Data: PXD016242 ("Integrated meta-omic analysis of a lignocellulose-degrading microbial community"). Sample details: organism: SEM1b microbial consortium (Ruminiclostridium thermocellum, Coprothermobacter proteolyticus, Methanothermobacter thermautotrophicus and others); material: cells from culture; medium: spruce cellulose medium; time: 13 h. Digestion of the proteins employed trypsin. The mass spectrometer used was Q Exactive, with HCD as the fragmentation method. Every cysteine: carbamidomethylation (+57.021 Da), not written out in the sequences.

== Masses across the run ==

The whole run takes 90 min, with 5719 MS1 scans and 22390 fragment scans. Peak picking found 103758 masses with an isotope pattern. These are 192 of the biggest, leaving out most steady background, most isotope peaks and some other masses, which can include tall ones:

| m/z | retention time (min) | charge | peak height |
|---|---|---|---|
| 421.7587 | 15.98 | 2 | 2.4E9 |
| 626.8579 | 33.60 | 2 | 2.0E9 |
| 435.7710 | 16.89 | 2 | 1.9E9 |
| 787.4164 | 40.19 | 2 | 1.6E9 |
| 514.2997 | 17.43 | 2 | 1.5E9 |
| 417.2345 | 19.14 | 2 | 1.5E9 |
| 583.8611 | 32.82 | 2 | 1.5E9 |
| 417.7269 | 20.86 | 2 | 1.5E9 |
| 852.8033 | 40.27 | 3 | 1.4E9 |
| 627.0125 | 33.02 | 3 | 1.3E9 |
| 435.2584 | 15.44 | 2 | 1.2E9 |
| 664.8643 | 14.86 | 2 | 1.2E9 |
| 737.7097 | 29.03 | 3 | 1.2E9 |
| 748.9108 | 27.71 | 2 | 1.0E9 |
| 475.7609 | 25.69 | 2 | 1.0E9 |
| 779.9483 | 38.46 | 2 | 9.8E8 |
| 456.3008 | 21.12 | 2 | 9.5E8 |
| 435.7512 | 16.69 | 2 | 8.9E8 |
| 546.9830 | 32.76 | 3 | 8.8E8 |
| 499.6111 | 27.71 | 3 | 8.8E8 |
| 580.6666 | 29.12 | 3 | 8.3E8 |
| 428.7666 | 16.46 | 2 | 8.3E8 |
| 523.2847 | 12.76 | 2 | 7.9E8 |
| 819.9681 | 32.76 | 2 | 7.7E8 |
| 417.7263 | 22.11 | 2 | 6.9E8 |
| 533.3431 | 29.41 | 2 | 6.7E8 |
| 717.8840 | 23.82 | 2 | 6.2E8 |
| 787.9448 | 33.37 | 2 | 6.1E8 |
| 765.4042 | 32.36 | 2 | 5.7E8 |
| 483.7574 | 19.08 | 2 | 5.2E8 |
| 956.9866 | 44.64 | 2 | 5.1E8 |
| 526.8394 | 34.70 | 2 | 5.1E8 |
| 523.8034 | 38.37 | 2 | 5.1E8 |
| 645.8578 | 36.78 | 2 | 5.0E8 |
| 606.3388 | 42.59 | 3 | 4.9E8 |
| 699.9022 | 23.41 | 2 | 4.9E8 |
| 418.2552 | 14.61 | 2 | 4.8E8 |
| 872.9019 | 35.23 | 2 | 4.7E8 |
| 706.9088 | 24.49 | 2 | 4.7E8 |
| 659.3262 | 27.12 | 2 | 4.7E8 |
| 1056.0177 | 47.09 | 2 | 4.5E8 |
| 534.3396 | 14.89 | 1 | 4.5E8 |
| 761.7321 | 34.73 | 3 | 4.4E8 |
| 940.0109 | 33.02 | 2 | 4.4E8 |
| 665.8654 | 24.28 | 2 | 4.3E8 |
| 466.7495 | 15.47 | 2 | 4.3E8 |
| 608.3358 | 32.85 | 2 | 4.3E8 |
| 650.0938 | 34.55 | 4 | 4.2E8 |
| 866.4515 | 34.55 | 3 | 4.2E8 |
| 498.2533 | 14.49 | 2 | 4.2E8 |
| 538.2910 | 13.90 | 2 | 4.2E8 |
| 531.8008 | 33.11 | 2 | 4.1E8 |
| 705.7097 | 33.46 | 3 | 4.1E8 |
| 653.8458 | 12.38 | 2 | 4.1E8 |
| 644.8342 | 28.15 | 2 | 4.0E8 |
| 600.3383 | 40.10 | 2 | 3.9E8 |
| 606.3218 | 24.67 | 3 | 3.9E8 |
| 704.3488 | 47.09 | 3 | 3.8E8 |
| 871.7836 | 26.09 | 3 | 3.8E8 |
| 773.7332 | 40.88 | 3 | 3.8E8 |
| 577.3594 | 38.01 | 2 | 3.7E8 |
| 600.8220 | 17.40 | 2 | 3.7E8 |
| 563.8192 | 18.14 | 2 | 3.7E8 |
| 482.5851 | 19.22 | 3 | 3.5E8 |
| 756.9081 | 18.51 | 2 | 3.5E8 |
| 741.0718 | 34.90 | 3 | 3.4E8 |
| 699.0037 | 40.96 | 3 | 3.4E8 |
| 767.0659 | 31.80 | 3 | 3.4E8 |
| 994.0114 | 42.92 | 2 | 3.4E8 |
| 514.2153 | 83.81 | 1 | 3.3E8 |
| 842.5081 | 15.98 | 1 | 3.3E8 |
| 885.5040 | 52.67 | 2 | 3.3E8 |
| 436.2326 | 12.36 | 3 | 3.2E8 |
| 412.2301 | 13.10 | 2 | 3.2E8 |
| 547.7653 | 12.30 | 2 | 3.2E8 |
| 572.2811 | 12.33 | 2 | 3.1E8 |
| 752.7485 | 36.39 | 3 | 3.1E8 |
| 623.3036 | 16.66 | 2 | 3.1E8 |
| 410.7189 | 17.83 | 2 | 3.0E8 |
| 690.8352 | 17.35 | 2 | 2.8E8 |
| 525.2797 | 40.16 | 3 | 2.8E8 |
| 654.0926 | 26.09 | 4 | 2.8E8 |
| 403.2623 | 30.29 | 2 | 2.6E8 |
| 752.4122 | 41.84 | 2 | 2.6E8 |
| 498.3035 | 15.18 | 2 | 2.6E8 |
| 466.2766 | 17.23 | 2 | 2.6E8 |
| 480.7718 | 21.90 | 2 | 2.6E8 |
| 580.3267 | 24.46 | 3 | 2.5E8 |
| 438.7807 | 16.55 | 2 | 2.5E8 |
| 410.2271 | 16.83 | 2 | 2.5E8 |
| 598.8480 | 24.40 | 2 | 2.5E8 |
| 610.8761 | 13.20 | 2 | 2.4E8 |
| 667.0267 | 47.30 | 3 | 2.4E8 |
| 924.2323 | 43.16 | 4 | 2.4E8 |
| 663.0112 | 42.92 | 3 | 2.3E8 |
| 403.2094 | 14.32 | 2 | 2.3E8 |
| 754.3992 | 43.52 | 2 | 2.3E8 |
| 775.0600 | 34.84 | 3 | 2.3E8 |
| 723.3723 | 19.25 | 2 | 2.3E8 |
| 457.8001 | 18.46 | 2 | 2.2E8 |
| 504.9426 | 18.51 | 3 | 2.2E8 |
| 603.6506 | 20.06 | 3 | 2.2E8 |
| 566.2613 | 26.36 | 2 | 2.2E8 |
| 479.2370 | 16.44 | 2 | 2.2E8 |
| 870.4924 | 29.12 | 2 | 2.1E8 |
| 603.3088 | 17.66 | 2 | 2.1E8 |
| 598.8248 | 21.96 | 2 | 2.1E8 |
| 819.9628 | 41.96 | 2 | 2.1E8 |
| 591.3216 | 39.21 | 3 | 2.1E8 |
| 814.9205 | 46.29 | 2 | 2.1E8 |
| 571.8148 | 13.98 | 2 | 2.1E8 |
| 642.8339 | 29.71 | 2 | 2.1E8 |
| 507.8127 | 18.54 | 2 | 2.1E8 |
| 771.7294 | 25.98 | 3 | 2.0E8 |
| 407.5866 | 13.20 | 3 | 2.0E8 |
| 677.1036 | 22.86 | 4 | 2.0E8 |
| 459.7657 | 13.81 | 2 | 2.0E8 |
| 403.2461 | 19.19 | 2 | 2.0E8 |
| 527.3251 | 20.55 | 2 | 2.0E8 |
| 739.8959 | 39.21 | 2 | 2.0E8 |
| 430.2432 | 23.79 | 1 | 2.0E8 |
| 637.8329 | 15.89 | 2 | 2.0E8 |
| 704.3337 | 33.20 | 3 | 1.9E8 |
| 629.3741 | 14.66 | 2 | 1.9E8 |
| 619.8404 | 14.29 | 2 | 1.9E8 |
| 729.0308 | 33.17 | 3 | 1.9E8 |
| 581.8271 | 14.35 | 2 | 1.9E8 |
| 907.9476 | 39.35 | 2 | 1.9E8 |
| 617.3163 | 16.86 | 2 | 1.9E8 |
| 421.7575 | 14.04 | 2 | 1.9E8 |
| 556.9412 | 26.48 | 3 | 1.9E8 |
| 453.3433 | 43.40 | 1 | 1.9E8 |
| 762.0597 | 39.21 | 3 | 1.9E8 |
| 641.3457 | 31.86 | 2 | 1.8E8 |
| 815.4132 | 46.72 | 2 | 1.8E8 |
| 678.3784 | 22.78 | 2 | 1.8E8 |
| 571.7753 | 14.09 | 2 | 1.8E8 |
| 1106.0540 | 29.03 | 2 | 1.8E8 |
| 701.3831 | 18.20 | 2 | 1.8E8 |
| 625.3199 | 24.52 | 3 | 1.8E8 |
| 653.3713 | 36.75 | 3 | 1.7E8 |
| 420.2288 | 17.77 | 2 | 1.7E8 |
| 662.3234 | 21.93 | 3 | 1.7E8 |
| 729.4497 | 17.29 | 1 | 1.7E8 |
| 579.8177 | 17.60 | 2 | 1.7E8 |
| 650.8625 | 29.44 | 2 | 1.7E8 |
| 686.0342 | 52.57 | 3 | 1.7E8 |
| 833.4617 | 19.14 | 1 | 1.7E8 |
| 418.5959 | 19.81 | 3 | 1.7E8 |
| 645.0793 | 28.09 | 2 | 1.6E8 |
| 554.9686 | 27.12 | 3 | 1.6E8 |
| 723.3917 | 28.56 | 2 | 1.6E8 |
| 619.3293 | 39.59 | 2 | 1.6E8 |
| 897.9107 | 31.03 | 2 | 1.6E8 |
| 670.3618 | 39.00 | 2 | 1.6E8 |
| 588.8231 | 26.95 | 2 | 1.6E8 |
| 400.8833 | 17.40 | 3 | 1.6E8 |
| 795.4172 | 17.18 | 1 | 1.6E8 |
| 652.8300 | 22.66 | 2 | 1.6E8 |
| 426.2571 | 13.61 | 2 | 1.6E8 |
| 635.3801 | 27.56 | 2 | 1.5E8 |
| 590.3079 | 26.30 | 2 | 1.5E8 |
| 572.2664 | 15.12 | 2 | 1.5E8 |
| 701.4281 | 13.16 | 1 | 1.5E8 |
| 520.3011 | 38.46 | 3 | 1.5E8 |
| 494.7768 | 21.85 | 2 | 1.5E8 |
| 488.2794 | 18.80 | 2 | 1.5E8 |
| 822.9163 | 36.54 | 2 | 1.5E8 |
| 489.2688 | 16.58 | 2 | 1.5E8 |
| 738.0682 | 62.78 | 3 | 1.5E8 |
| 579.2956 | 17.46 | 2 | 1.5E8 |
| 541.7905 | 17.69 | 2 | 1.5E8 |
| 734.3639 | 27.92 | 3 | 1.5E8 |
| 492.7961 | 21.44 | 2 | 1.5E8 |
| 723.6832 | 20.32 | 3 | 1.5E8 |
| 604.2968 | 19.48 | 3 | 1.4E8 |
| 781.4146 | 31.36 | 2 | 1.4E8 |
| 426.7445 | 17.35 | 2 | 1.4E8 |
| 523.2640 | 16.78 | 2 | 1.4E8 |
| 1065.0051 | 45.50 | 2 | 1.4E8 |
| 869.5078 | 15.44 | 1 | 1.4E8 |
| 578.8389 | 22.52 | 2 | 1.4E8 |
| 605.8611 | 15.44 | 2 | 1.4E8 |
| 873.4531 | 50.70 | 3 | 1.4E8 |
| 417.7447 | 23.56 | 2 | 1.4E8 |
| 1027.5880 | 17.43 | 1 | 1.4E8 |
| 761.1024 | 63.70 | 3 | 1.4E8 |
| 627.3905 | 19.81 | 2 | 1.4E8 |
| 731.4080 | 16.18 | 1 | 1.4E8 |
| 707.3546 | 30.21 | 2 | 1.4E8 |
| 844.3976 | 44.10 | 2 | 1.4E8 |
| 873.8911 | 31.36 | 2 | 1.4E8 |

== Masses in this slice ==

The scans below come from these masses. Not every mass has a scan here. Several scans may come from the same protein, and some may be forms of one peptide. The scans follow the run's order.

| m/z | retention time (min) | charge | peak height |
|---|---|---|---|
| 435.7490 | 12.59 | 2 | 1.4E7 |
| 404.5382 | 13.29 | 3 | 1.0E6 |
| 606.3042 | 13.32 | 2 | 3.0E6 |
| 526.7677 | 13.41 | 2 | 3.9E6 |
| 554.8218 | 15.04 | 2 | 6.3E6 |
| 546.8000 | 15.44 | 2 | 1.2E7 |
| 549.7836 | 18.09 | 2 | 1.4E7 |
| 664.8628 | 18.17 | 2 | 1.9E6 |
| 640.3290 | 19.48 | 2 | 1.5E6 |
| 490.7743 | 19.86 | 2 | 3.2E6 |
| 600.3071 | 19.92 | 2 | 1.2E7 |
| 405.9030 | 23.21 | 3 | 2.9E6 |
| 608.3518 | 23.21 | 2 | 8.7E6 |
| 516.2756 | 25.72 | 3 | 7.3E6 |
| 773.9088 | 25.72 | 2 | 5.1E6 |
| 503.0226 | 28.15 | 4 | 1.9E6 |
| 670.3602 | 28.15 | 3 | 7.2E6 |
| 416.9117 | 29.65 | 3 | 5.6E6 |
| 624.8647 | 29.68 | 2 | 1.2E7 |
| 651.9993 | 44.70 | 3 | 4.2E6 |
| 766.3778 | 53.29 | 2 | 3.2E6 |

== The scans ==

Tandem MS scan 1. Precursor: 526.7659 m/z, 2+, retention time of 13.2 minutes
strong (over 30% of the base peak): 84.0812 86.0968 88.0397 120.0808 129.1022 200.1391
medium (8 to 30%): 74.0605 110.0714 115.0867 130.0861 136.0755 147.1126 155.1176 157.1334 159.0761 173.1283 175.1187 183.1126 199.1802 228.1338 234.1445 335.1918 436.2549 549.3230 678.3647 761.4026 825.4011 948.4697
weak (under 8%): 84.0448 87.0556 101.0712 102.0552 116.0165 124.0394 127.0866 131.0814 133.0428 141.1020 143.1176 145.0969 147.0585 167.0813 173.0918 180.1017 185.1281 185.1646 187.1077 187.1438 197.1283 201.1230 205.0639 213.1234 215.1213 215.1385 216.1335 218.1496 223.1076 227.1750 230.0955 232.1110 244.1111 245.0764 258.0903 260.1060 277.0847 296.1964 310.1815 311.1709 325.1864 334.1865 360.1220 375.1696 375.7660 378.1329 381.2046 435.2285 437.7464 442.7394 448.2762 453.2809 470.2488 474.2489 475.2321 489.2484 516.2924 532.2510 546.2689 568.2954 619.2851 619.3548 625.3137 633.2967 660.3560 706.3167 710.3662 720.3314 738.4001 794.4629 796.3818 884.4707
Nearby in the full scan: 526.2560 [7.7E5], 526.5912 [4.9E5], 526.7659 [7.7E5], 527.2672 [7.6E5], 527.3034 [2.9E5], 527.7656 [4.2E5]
Rank 1: NLM(ox)ETITSK - fairly high, 90%
Ion assignments:
immonium L/I 86.0968
a_2 200.1391
y_1-H2O 129.1022
immonium K-NH3 84.0812
y_1 147.1126
y_3 335.1918
y_7 825.4011
y_6 678.3647
y_7-CH4SO 761.4026
y_1-NH3 130.0861
b_2 228.1338
y_2 234.1445
y_5 549.3230
immonium T 74.0605
a_1 87.0556
y_4 448.2762
immonium E 102.0552
y_6-H2O 660.3560
immonium E-H2O 84.0448
int(M(ox)ET-H2O) 360.1220
y_2-H2O 216.1335
b_3 375.1696
b_3-CH4SO 311.1709
int(M(ox)ET) 378.1329

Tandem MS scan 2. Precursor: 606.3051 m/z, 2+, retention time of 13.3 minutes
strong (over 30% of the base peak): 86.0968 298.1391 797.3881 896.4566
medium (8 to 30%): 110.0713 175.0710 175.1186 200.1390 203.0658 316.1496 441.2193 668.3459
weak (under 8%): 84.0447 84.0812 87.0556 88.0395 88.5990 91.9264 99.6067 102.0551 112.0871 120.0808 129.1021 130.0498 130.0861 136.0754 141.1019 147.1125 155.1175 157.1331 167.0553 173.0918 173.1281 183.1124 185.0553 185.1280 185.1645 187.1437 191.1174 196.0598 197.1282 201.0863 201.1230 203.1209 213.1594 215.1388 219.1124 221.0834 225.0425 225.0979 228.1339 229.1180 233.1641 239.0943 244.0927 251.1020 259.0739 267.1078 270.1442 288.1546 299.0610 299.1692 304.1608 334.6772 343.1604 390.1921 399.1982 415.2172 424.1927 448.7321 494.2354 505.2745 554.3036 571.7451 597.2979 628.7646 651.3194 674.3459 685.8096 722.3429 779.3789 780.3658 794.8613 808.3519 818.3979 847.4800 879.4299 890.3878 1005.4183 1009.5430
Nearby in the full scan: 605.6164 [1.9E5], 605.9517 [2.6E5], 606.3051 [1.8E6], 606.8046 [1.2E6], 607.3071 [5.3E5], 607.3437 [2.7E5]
Rank 1: DSIVENIHER - high, 99%
Ion assignments:
immonium L/I 86.0968
y_6 797.3881
y_7 896.4566
b_3-H2O 298.1391
y_5 668.3459
y_1 175.1186
b_3 316.1496
b_2 203.0658
y_3 441.2193
int(NI-CO) 200.1390
immonium H 110.0713
a_2 175.0710
y_2 304.1608
y_7++ 448.7321
int(IV-CO) 185.1645
y_4 554.3036
int(SI) 201.1230
int(NI) 228.1339
int(VE) 229.1180
int(SI-CO) 173.1281
a_3 288.1546
y_6-NH3 780.3658
y_6++ 399.1982
y_8 1009.5430
y_7-NH3 879.4299
int(IV) 213.1594
y_6-H2O 779.3789
y_8++ 505.2745
int(SI-H2O) 183.1124
int(VEN) 343.1604
b_4 415.2172
immonium E 102.0551
b_2-H2O 185.0553
y_3-NH3 424.1927
y_6-H2O++ 390.1921
a_1 88.0395
y_5-NH3 651.3194
immonium E-H2O 84.0447
int(HE) 267.1078
immonium R-NH3 112.0871
int(EN) 244.0927
immonium N 87.0556
int(ENIH) 494.2354
precursor-H2O++ 597.2979
y_5++ 334.6772

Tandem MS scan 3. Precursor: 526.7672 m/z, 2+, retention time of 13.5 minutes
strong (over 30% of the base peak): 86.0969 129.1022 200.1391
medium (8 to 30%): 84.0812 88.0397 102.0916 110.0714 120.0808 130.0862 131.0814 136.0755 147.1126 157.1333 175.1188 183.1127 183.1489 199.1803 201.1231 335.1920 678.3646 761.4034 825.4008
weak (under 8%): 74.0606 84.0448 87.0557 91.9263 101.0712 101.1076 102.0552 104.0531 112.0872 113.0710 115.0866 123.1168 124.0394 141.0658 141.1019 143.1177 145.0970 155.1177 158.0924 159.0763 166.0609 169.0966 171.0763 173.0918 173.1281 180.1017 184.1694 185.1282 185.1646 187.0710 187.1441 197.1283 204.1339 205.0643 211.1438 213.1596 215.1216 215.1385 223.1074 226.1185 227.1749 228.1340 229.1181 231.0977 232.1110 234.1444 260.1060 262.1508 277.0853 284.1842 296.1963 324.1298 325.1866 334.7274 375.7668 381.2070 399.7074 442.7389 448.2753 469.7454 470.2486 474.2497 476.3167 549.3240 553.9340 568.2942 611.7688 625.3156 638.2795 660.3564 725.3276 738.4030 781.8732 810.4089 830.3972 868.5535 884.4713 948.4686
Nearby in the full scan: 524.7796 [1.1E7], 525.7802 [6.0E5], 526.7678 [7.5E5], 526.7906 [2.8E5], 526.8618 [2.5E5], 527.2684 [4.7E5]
Same precursor as scan 1 and at about the same time. Shared peaks include scan 1's b_2, y_1, y_2, y_3, y_4, y_5, y_6 and y_7.
Rank 1: NLM(ox)ETITSK - high, 99%
Ion assignments:
immonium L/I 86.0969
a_2 200.1391
y_1-H2O 129.1022
immonium K-NH3 84.0812
y_1 147.1126
y_1-NH3 130.0862
y_3 335.1920
y_7 825.4008
y_7-CH4SO 761.4034
y_6 678.3646
b_2 228.1340
y_2 234.1444
a_1 87.0557
immonium E 102.0552
y_5 549.3240
immonium T 74.0606
immonium E-H2O 84.0448
y_6-H2O 660.3564
y_4 448.2753
immonium K 101.1076
y_8++ 469.7454
immonium M 104.0531

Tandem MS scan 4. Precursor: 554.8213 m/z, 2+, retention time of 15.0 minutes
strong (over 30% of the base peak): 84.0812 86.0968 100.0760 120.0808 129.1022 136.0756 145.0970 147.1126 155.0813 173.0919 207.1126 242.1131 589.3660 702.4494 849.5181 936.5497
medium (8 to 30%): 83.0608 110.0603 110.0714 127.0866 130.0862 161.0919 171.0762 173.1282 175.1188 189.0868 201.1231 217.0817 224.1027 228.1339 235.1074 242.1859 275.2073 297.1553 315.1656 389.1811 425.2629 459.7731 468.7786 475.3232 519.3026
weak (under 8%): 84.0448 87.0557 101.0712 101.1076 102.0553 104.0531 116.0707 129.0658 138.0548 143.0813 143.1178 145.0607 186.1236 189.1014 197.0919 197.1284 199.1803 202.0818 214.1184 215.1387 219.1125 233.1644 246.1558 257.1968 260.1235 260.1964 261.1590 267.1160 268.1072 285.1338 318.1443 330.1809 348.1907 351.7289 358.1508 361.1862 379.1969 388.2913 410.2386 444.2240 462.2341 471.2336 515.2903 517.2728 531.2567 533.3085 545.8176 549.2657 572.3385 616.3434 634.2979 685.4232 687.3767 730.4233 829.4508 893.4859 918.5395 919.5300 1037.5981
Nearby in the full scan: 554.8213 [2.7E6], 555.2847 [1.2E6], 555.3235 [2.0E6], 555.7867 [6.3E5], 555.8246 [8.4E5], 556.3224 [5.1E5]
Rank 1: ATSFINSLKK - high, 99%
Ion assignments:
a_2 145.0970
y_1-H2O 129.1022
immonium L/I 86.0968
b_2 173.0919
y_8 936.5497
immonium F 120.0808
y_6 702.4494
int(SF-CO) 207.1126
immonium K-NH3 84.0812
y_1 147.1126
b_3-H2O 242.1131
y_5 589.3660
b_2-H2O 155.0813
y_7 849.5181
y_1-NH3 130.0862
y_2 275.2073
y_8++ 468.7786
int(SF) 235.1074
int(SL-CO) 173.1282
int(TS) 189.0868
int(INS) 315.1656
int(TS-H2O) 171.0762
y_9++ 519.3026
y_4 475.3232
y_7++ 425.2629
int(TS-CO) 161.0919
int(SL) 201.1231
int(INS-H2O) 297.1553
int(LK) 242.1859
y_8-H2O++ 459.7731
b_4-H2O 389.1811
int(IN) 228.1339
int(NS) 202.0818
int(FI-CO) 233.1644
y_3 388.2913
int(SFI) 348.1907
immonium N 87.0557
int(SFIN) 462.2341
y_2-H2O 257.1968
y_5-NH3 572.3385
b_3 260.1235
y_8-H2O 918.5395
int(FI) 261.1590
y_6++ 351.7289
precursor-H2O++ 545.8176
y_9 1037.5981
immonium K 101.1076
int(SFI-H2O) 330.1809
y_6-NH3 685.4232
y_8-NH3 919.5300

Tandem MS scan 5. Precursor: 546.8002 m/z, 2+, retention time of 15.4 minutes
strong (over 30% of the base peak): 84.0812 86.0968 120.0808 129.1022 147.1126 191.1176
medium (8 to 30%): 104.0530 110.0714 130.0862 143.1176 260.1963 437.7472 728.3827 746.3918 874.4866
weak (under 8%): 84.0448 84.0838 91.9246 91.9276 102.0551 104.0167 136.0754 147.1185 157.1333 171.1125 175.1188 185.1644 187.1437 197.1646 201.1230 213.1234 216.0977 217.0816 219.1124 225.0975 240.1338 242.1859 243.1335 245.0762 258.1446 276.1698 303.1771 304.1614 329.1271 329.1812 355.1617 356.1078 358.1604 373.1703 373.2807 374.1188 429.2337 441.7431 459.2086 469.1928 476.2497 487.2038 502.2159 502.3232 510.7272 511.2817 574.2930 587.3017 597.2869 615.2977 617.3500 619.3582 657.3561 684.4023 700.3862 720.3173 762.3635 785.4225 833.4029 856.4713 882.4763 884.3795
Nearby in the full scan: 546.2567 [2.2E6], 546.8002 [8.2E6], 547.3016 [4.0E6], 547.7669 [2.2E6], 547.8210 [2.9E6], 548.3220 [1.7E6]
Rank 1: AFKEDELLK - high, 99%
Ion assignments:
y_1-H2O 129.1022
immonium F 120.0808
a_2 191.1176
immonium L/I 86.0968
immonium K-NH3 84.0812
y_1 147.1126
y_7 874.4866
y_6 746.3918
y_1-NH3 130.0862
y_7++ 437.7472
y_2 260.1963
y_6-H2O 728.3827
b_2 219.1124
y_5 617.3500
y_7-NH3++ 429.2337
int(EDE) 374.1188
y_8++ 511.2817
y_4 502.3232
int(EDEL) 487.2038
int(FK) 276.1698
y_3 373.2807
b_7 833.4029
immonium E 102.0551
y_2-H2O 242.1859
b_6 720.3173
int(DEL) 358.1604
int(ED) 245.0762
int(EDE-H2O) 356.1078
int(EL) 243.1335
int(KE-H2O) 240.1338
y_7-H2O 856.4713
immonium E-H2O 84.0448
b_4 476.2497
int(KEDE) 502.2159
int(KED) 373.1703
int(KED-H2O) 355.1617
int(KE) 258.1446
int(ED-CO) 217.0816

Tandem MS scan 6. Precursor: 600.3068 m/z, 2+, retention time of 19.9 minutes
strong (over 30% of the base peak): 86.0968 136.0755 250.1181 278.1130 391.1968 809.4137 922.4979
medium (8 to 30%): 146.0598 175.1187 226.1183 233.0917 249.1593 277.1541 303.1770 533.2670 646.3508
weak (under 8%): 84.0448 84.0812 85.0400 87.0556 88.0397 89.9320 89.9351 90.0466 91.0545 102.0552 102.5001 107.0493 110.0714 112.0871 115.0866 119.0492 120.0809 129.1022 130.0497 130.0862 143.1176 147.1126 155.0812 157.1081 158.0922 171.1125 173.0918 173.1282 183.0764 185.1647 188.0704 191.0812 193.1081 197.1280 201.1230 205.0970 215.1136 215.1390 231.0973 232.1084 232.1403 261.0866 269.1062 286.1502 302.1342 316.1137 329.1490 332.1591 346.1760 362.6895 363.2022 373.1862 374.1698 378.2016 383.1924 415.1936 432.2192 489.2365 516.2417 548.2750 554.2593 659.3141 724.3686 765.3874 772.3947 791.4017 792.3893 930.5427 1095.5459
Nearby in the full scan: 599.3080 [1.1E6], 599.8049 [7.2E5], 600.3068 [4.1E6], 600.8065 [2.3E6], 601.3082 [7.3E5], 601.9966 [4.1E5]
Rank 1: NYIYITEAGR - high, 99%
Ion assignments:
a_2 250.1181
y_7 809.4137
immonium Y 136.0755
immonium L/I 86.0968
b_2 278.1130
y_8 922.4979
b_3 391.1968
y_6 646.3508
y_5 533.2670
int(YI-CO) 249.1593
y_3 303.1770
int(YI) 277.1541
y_1 175.1187
y_4 432.2192
b_3-H2O 373.1862
b_3-NH3 374.1698
y_1-NH3 158.0922
immonium E 102.0552
y_3-NH3 286.1502
y_2 232.1403
b_2-NH3 261.0866
int(TE) 231.0973
a_1 87.0556
y_2-NH3 215.1136
immonium E-H2O 84.0448
immonium R-NH3 112.0871
int(TEA) 302.1342
y_7-H2O 791.4017
b_4 554.2593
int(IT) 215.1390
y_5-NH3 516.2417
int(YIT) 378.2016
y_1-H2O 157.1081
y_7-NH3 792.3893
a_3 363.2022
int(IT-H2O) 197.1280
y_4-NH3 415.1936

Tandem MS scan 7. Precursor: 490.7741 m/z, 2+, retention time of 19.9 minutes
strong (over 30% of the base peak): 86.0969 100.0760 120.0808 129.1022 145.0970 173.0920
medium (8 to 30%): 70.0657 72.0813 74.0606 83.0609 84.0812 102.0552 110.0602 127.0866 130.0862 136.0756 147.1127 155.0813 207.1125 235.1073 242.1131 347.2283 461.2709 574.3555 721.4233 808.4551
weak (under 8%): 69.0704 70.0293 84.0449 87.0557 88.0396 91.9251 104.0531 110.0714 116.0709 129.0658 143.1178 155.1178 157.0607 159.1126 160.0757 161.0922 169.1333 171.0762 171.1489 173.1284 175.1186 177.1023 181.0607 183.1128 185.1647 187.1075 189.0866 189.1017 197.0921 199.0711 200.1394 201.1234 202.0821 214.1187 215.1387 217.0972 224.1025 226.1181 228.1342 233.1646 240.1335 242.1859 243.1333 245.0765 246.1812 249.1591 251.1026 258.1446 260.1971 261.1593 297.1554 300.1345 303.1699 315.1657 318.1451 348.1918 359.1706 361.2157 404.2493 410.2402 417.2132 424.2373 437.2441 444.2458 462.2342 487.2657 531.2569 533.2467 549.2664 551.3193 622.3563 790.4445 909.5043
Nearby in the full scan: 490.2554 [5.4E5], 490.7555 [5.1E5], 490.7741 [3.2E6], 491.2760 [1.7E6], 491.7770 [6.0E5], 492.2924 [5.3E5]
Relative to scan 4, this peptide measures about 128.09 Da lighter. Shared peaks include that scan's b_2 and y_1. Moved by the same mass: scan 4's y_3 to 260.1971 (y_2 here), y_4 to 347.2283 (y_3 here), y_5 to 461.2709 (y_4 here), y_6 to 574.3555 (y_5 here), y_7 to 721.4233 (y_6 here).
Rank 1: ATSFINSLK - high, 99%
Ion assignments:
immonium L/I 86.0969
a_2 145.0970
immonium F 120.0808
y_1-H2O 129.1022
b_2 173.0920
y_5 574.3555
y_7 808.4551
immonium K-NH3 84.0812
b_2-H2O 155.0813
y_1 147.1127
int(SF-CO) 207.1125
y_4 461.2709
immonium T 74.0606
y_6 721.4233
y_1-NH3 130.0862
b_3-H2O 242.1131
int(SF) 235.1073
y_3 347.2283
int(TS) 189.0866
int(NS) 202.0821
int(TS-CO) 161.0922
y_2 260.1971
int(TS-H2O) 171.0762
int(IN-CO) 200.1394
int(INS) 315.1657
int(IN) 228.1342
int(INS-H2O) 297.1554
immonium N 87.0557
int(FI-CO) 233.1646
int(SFI) 348.1918
y_7-H2O 790.4445
y_4-NH3 444.2458
int(SL) 201.1234
int(SFIN) 462.2342
int(SL-CO) 173.1284
int(FI) 261.1593
y_6++ 361.2157
int(SL-H2O) 183.1128
int(SF-H2O) 217.0972
y_8 909.5043
y_2-H2O 242.1859

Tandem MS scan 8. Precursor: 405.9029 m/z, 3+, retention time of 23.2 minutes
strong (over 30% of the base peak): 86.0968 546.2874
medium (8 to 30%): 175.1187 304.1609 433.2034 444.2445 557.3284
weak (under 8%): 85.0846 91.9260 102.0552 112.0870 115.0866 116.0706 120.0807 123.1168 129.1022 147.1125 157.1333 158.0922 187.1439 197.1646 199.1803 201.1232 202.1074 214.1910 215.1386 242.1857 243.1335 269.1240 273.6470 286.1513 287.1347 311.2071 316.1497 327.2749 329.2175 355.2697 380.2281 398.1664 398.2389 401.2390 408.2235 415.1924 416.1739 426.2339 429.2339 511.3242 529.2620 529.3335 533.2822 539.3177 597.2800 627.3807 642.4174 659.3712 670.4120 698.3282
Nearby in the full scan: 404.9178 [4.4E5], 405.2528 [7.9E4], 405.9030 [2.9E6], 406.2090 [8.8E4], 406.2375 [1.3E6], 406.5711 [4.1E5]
Rank 1: KLSDLLLEER - high, 99%
Ion assignments:
immonium L/I 86.0968
y_4 546.2874
y_3 433.2034
y_2 304.1609
y_1 175.1187
b_5 557.3284
b_4 444.2445
b_6 670.4120
int(LSD) 316.1497
a_5 529.3335
y_1-NH3 158.0922
y_3-H2O 415.1924
y_4++ 273.6470
int(LE-CO) 215.1386
b_5-H2O 539.3177
y_2-NH3 287.1347
y_5 659.3712
a_6 642.4174
int(LE) 243.1335
immonium E 102.0552
b_4-H2O 426.2339
a_2 214.1910
int(LSDL) 429.2339
b_2 242.1857
b_3 329.2175
b_3-H2O 311.2071
immonium R-NH3 112.0870
y_3-NH3 416.1739
int(LS) 201.1232
y_4-NH3 529.2620
y_2-H2O 286.1513

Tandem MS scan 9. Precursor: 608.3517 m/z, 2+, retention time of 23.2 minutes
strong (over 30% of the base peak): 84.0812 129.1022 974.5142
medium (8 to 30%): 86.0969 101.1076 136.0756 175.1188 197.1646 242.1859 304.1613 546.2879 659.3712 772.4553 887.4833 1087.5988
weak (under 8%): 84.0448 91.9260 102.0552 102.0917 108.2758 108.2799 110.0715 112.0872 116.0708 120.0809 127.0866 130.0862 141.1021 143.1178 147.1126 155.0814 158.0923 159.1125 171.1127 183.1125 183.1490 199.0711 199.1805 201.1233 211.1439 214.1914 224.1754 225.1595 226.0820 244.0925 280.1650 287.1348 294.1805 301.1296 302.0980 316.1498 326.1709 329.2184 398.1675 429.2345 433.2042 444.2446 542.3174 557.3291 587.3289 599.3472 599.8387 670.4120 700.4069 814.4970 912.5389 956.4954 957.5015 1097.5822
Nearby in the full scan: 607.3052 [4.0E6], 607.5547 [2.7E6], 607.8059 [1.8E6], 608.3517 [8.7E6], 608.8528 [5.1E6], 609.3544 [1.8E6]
Same neutral mass as scan 8, at another charge and at about the same time. Recurring here: that scan's b_4, b_5, b_6, y_1, y_2, y_3, y_4 and y_5.
Rank 1: KLSDLLLEER - high, 99%
Ion assignments:
immonium K-NH3 84.0812
y_8 974.5142
immonium L/I 86.0969
y_9 1087.5988
y_1 175.1188
y_6 772.4553
y_2 304.1613
y_5 659.3712
y_4 546.2879
a_1 101.1076
b_2 242.1859
y_7 887.4833
b_2-H2O 224.1754
precursor-NH3++ 599.8387
int(LSD) 316.1498
b_2-NH3 225.1595
immonium E 102.0552
y_3 433.2042
immonium E-H2O 84.0448
precursor-H2O++ 599.3472
b_4 444.2446
int(LS) 201.1233
b_3 329.2184
y_8-H2O M+1 957.5015
y_8-H2O 956.4954
y_1-NH3 158.0923
a_2 214.1914
int(LSDL) 429.2345
b_6 670.4120
int(LS-H2O) 183.1125
b_5 557.3291
y_2-NH3 287.1348
immonium R-NH3 112.0872
b_8 912.5389

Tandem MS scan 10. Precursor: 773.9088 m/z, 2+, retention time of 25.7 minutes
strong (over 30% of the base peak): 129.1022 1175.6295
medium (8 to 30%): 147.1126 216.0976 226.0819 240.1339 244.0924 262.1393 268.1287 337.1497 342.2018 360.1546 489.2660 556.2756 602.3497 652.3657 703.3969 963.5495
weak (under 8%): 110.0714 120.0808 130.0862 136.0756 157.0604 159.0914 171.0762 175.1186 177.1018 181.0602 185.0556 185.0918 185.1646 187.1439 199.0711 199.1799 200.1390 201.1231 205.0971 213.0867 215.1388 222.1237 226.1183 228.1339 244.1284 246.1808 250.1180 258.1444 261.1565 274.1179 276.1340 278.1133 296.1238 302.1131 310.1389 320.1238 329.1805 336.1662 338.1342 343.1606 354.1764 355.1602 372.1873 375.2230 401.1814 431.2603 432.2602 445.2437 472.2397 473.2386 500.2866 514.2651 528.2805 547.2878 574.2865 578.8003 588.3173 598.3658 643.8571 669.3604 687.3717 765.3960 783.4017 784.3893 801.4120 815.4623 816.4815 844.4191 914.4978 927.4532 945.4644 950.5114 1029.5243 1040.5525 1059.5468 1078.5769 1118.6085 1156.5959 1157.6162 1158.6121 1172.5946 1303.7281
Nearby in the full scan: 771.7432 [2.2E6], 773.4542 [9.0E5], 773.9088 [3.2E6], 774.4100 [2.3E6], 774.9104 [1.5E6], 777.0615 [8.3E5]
Rank 1: NEKPDFLTINLDK - high, 99%
Ion assignments:
y_1-H2O 129.1022
y_10 1175.6295
a_2 216.0976
b_2 244.0924
y_4 489.2660
int(EK-H2O) 240.1339
y_2 262.1393
y_1 147.1126
int(PDF) 360.1546
y_11++ 652.3657
b_2-H2O 226.0819
y_6 703.3969
y_5 602.3497
y_8 963.5495
b_8++ 473.2386
y_3 375.2230
b_3-NH3 355.1602
y_1-NH3 130.0862
int(PD) 213.0867
int(IN) 228.1339
int(PDFLT) 574.2865
y_10-NH3 1158.6121
y_9 1078.5769
immonium F 120.0808
y_7 816.4815
y_10-H2O 1157.6162
b_3-H2O 354.1764
b_8 945.4644
y_4-NH3 472.2397
int(PDFLTI) 687.3717
y_11 1303.7281
int(LT) 215.1388
precursor-NH3++ 765.3960
b_3 372.1873
y_2-H2O 244.1284
y_10++ 588.3173
int(NLD) 343.1606
int(LT-CO) 187.1439
b_10 1172.5946
int(EK) 258.1444
int(TIN) 329.1805
b_8-H2O 927.4532
y_11-NH3++ 643.8571
int(IN-CO) 200.1390
int(PD-CO) 185.0918
b_7 844.4191

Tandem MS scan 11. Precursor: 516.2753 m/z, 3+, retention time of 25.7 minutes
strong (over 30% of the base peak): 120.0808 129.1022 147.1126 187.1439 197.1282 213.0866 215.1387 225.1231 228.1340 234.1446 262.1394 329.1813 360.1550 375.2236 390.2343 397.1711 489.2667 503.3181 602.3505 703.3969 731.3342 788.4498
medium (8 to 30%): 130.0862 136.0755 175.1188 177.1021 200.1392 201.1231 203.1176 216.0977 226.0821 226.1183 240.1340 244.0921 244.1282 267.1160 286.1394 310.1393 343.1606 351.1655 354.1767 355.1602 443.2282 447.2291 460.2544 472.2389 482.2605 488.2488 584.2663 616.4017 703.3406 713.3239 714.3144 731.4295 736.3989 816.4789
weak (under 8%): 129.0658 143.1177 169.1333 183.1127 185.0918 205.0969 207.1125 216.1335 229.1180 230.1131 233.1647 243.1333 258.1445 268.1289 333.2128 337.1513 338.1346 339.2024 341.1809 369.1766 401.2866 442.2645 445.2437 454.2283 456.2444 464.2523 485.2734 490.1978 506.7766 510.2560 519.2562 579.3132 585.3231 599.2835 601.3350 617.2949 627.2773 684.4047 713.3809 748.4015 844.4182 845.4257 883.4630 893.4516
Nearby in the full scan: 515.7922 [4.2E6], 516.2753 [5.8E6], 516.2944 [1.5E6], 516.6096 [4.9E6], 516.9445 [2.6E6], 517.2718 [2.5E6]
Same neutral mass as scan 10, at another charge and at about the same time. The peaks in common include that scan's b_7, y_1, y_2, y_3, y_4, y_5, y_6 and y_7.
Rank 1: NEKPDFLTINLDK - high, 99%
Ion assignments:
y_6 703.3969
y_4 489.2667
y_1-H2O 129.1022
immonium F 120.0808
b_6 731.3342
y_2 262.1394
y_5 602.3505
int(PDF) 360.1550
y_1 147.1126
int(TIN) 329.1813
y_3 375.2236
b_3-NH3 355.1602
y_4-NH3 472.2389
int(NLD) 343.1606
a_2 216.0977
y_1-NH3 130.0862
int(KPDF) 488.2488
b_5 584.2663
b_6-H2O 713.3239
y_2-H2O 244.1282
b_2 244.0921
y_7 816.4789
b_6-NH3 714.3144
b_3-H2O 354.1767
b_2-H2O 226.0821
b_4-H2O++ 226.1183
a_6 703.3406
int(LTIN) 442.2645
int(INLD) 456.2444
b_7 844.4182
int(KPD) 341.1809
y_10-H2O++ 579.3132
y_5-NH3 585.3231

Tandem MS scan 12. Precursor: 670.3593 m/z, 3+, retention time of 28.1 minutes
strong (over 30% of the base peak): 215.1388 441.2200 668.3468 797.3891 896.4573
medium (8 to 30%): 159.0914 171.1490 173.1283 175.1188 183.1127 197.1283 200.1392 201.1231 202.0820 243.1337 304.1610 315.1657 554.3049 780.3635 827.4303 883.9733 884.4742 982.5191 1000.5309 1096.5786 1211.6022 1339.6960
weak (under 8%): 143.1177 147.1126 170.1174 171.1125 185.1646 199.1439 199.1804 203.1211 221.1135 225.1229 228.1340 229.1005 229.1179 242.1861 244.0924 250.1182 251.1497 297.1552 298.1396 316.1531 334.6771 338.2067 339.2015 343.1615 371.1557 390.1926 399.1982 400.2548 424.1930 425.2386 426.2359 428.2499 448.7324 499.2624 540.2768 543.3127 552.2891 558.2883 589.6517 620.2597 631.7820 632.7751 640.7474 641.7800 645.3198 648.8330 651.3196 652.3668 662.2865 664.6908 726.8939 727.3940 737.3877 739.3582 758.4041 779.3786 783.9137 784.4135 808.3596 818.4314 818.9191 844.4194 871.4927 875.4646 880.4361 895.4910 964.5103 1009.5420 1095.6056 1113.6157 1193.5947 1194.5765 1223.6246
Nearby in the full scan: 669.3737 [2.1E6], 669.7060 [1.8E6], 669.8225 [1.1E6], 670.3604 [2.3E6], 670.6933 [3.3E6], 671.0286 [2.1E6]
Compared with scan 2, the neutral mass is about 797.46 Da heavier. Shared peaks include scan 2's y_4, y_5, y_5++, y_6, y_6++, y_7, y_7++ and y_8. Shifted by that mass: scan 2's b_2 to 1000.5309 (b_9 here), b_3 to 1113.6157 (b_10 here).
Rank 1: EILSNLKDSIVENIHER - high, 99%
Ion assignments:
a_2 215.1388
y_6 797.3891
y_7 896.4573
y_3 441.2200
y_5 668.3468
b_2 243.1337
y_10 1211.6022
y_15++ M+1 884.4742
y_1 175.1188
y_15++ 883.9733
y_9 1096.5786
int(LSN) 315.1657
y_14++ 827.4303
y_4 554.3049
y_2 304.1610
int(SN) 202.0820
b_9-H2O 982.5191
int(LS) 201.1231
int(LS-H2O) 183.1127
y_11 1339.6960
int(LS-CO) 173.1283
int(NL-CO) 200.1392
y_6-NH3 780.3635
b_9 1000.5309
b_2-H2O 225.1229
b_3-H2O 338.2067
y_8 1009.5420
b_6-H2O 652.3668
b_10-H2O 1095.6056
y_3++ 221.1135
y_7++ 448.7324
int(LSN-H2O) 297.1552
y_12++ M+1 727.3940
int(VE) 229.1179
int(NL) 228.1340
y_15-NH3++ 875.4646
b_8-H2O 895.4910
y_6-H2O 779.3786
int(EN) 244.0924
int(LK) 242.1861
precursor-NH3+++ 664.6908
y_12++ 726.8939
y_5-NH3 651.3196
y_3-NH3 424.1930
y_13++ M+1 784.4135
y_14-NH3++ 818.9191
y_6-H2O++ 390.1926
y_5++ 334.6771
b_10 1113.6157
int(ILSN) 428.2499
b_4-H2O 425.2386
y_13++ 783.9137
y_10-H2O 1193.5947
int(VEN) 343.1615
y_15+++ 589.6517
y_6++ 399.1982
int(IH) 251.1497
y_10-NH3 1194.5765
y_14-H2O++ 818.4314

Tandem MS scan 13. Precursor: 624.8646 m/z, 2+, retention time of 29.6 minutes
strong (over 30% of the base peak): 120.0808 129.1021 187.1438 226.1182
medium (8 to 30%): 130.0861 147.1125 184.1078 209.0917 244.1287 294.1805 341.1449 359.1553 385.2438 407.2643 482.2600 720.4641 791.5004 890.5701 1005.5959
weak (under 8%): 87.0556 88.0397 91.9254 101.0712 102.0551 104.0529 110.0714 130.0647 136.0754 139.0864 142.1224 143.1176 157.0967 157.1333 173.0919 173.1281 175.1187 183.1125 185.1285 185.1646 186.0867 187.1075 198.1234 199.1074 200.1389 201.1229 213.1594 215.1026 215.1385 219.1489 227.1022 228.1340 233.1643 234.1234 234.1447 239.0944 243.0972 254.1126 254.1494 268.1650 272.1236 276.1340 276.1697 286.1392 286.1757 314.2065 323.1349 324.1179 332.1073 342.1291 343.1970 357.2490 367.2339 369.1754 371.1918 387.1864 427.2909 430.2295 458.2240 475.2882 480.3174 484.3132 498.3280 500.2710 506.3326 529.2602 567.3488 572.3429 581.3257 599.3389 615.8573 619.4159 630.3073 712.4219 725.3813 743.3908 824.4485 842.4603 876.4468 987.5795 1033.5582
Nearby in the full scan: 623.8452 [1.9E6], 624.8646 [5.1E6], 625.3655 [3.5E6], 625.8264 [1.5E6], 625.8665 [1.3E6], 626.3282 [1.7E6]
Rank 1: DKDVATLVLFK - high, 99%
Ion assignments:
y_1-H2O 129.1021
b_2-H2O 226.1182
int(TL-CO) 187.1438
immonium F 120.0808
y_1 147.1125
y_2 294.1805
y_9 1005.5959
b_3 359.1553
y_7 791.5004
b_2 244.1287
y_3 407.2643
y_1-NH3 130.0861
y_8 890.5701
b_3-H2O 341.1449
int(VATL) 385.2438
y_6 720.4641
int(TL) 215.1385
b_2-NH3 227.1022
y_4 506.3326
b_4 458.2240
y_10++ 567.3488
int(ATL-H2O) 268.1650
int(DVAT) 387.1864
y_2-H2O 276.1697
a_4 430.2295
b_7 743.3908
int(TLV) 314.2065
int(DV-CO) 187.1075
int(LV) 213.1594
int(ATL) 286.1757
b_8 842.4603
y_5 619.4159
int(DV) 215.1026
a_1 88.0397
b_8-H2O 824.4485
int(LV-CO) 185.1646
b_7-H2O 725.3813
b_5 529.2602
b_3-NH3 342.1291
int(DVA) 286.1392
int(KDV) 343.1970
int(AT) 173.0919
y_9-H2O 987.5795
b_6 630.3073
int(TLVL) 427.2909
precursor-H2O++ 615.8573

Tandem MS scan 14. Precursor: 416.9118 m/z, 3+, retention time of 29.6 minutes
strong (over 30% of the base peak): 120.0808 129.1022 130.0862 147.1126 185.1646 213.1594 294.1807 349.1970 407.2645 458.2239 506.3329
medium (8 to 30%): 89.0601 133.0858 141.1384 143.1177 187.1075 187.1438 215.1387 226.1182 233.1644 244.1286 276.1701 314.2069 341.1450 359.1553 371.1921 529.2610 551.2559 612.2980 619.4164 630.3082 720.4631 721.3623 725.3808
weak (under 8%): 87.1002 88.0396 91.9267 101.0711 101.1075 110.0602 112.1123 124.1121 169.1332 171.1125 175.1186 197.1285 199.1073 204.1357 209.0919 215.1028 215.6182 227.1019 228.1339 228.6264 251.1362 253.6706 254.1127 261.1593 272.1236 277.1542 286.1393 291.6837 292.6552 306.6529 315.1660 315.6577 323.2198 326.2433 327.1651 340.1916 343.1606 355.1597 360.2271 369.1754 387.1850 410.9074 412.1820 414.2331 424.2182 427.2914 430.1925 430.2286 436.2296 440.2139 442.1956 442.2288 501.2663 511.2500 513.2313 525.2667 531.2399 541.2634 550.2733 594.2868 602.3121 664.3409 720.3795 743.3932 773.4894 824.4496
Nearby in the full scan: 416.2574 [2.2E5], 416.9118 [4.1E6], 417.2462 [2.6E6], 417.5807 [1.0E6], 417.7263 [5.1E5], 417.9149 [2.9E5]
The same neutral mass as scan 13, at another charge and at about the same time. The peaks in common include that scan's b_6, b_7, y_1, y_2, y_3, y_4, y_5 and y_6.
Rank 1: DKDVATLVLFK - high, 99%
Ion assignments:
y_2 294.1807
y_1 147.1126
y_1-H2O 129.1022
y_3 407.2645
y_4 506.3329
immonium F 120.0808
int(LV) 213.1594
y_1-NH3 130.0862
int(LV-CO) 185.1646
b_4 458.2239
int(TL-CO) 187.1438
b_3 359.1553
int(LF-CO) 233.1644
b_6-H2O 612.2980
y_5 619.4164
int(TL) 215.1387
b_5 529.2610
y_2-H2O 276.1701
int(TLV) 314.2069
b_6 630.3082
b_2 244.1286
y_6 720.4631
int(DV-CO) 187.1075
b_7-H2O 725.3808
b_2-H2O 226.1182
b_3-H2O 341.1450
int(VA-CO) 143.1177
int(LF) 261.1593
a_4 430.2286
a_1 88.0396
int(VA) 171.1125
int(LVL) 326.2433
b_7 743.3932
int(DV) 215.1028
a_5 501.2663
int(DVA) 286.1393
b_8-H2O 824.4496
y_4++ 253.6706
int(KDVA) 414.2331
y_3++ 204.1357
int(VLF) 360.2271
immonium K 101.1075
int(DVAT) 387.1850
int(TL-H2O) 197.1285
b_6-H2O++ 306.6529
b_5-H2O 511.2500
b_4-H2O 440.2139
int(TLVL) 427.2914
y_7-H2O 773.4894
a_6 602.3121
y_2-NH3 277.1542
b_6++ 315.6577
precursor-H2O+++ 410.9074
b_2-NH3 227.1019

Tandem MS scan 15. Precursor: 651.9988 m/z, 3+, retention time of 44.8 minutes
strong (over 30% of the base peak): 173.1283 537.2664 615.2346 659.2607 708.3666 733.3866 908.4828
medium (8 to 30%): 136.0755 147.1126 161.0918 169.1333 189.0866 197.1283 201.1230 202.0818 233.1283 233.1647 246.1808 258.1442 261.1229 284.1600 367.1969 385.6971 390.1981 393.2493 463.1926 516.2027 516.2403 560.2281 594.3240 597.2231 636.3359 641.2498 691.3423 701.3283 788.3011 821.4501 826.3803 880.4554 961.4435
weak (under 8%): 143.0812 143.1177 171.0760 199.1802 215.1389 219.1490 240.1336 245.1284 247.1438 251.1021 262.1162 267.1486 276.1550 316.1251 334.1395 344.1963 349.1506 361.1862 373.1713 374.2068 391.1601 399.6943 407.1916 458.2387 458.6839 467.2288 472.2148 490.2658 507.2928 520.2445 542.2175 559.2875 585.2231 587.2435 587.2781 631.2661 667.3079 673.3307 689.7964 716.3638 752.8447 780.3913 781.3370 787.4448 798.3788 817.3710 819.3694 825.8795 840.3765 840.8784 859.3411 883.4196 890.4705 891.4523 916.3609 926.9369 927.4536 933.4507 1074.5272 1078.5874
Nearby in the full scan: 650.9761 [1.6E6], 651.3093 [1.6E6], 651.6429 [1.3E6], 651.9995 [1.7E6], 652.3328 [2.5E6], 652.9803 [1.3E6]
Rank 1: FFKDYPYLFPVFNEK - high, 99%
Ion assignments:
y_6 733.3866
y_4 537.2664
y_6++ 367.1969
y_1 147.1126
y_3 390.1981
y_5 636.3359
immonium Y 136.0755
b_7 961.4435
y_7 880.4554
b_5 701.3283
b_4-NH3++ 261.1229
y_2-H2O 258.1442
int(FPV) 344.1963
b_8 1074.5272
int(PVFNE) 587.2781
b_6++ 399.6943
a_2 267.1486
int(PYL) 374.2068
y_2 276.1550
a_5 673.3307
b_6 798.3788
int(PVFN) 458.2387
y_3-NH3 373.1713
y_6-NH3 716.3638
int(FNE) 391.1601
int(KDY) 407.1916
y_4-NH3 520.2445
int(VFN) 361.1862
a_7 933.4507

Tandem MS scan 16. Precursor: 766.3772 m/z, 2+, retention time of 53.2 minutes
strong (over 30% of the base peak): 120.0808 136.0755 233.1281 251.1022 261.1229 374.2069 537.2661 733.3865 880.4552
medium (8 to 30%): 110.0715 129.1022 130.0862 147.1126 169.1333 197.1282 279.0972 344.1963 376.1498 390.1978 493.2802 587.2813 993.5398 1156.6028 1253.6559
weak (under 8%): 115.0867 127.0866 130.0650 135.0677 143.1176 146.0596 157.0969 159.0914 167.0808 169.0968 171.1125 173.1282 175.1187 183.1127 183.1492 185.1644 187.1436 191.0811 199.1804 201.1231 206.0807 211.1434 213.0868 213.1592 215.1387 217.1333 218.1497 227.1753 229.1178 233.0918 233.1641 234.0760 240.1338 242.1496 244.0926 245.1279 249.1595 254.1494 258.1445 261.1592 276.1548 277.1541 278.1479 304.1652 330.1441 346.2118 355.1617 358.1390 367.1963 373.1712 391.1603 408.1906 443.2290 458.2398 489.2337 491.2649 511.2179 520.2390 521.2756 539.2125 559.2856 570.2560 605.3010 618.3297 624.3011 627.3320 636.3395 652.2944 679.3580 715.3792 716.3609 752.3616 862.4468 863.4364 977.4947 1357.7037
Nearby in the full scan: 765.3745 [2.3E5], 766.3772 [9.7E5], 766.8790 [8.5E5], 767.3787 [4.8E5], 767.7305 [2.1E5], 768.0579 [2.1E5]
Against scan 15, this peptide measures about 422.23 Da lighter. Recurring here: that scan's y_1, y_2, y_3, y_4, y_5, y_6, y_6++ and y_7. Shifted by that mass: scan 15's b_5 to 279.0972 (b_2 here), b_6 to 376.1498 (b_3 here), b_7 to 539.2125 (b_4 here), b_8 to 652.2944 (b_5 here).
Rank 1: DYPYLFPVFNEK - high, 99%
Ion assignments:
int(YP-CO) 233.1281
int(YP) 261.1229
y_6 733.3865
a_2 251.1022
y_7 880.4552
int(PYL) 374.2069
immonium Y 136.0755
immonium F 120.0808
y_4 537.2661
y_8 993.5398
y_3 390.1978
b_2 279.0972
y_1-H2O 129.1022
y_1 147.1126
int(PV) 197.1282
b_3 376.1498
int(PV-CO) 169.1333
y_9 1156.6028
int(PVFNE) 587.2813
int(FPV) 344.1963
y_10 1253.6559
y_1-NH3 130.0862
int(PYLF) 521.2756
y_6-NH3 716.3609
y_2-H2O 258.1445
int(PVFN) 458.2398
y_2 276.1548
y_3-NH3 373.1712
int(FNE) 391.1603
int(YL-CO) 249.1595
int(FP) 245.1279
y_10++ 627.3320
y_4-NH3 520.2390
int(YL) 277.1541
int(NE) 244.0926
a_4 511.2179
int(LF) 261.1592
y_7-H2O 862.4468
int(FP-CO) 217.1333
y_5 636.3395
y_7-NH3 863.4364
b_3-H2O 358.1390
b_4 539.2125
y_6++ 367.1963
y_6-H2O 715.3792
int(LF-CO) 233.1641
a_5 624.3011
y_5-H2O 618.3297
b_5 652.2944
int(FPVF) 491.2649

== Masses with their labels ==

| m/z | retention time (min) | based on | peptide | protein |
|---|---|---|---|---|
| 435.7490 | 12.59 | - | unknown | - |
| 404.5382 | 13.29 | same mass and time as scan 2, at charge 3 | DSIVENIHER | Uncharacterized protein (A3DER5) |
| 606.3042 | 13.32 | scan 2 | DSIVENIHER | Uncharacterized protein (A3DER5) |
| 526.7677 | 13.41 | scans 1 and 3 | NLM(ox)ETITSK | Uncharacterized protein (A3DER5) |
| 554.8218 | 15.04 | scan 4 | ATSFINSLKK | Uncharacterized protein (A3DER5) |
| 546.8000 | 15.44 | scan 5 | AFKEDELLK | Uncharacterized protein (A3DER5) |
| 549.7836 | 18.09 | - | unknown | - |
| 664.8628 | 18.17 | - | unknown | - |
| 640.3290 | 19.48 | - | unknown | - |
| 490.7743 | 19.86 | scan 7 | ATSFINSLK | Uncharacterized protein (A3DER5) |
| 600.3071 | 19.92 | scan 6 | NYIYITEAGR | Uncharacterized protein (A3DER5) |
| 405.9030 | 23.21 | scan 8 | KLSDLLLEER | Uncharacterized protein (A3DER5) |
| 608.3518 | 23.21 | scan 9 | KLSDLLLEER | Uncharacterized protein (A3DER5) |
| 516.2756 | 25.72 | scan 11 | NEKPDFLTINLDK | Uncharacterized protein (A3DER5) |
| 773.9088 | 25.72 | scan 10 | NEKPDFLTINLDK | Uncharacterized protein (A3DER5) |
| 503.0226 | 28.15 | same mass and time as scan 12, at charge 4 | EILSNLKDSIVENIHER | Uncharacterized protein (A3DER5) |
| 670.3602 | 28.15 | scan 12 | EILSNLKDSIVENIHER | Uncharacterized protein (A3DER5) |
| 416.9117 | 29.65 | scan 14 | DKDVATLVLFK | Uncharacterized protein (A3DER5) |
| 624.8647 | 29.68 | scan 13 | DKDVATLVLFK | Uncharacterized protein (A3DER5) |
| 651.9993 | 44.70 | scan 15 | FFKDYPYLFPVFNEK | Uncharacterized protein (A3DER5) |
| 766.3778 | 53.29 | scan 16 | DYPYLFPVFNEK | Uncharacterized protein (A3DER5) |

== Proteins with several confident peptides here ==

- Scans 1, 2, 3, 4, 5, 6, 7, 8, 9, 10, 11, 12, 13, 14, 15 and 16: 12 peptides of Uncharacterized protein (Cthe_1212, A3DER5, Acetivibrio thermocellus). These scans cover residues 17-25, 33-49, 53-62, 86-95, 125-139, 157-180, 183-191 and 204-213 of its 312 residues.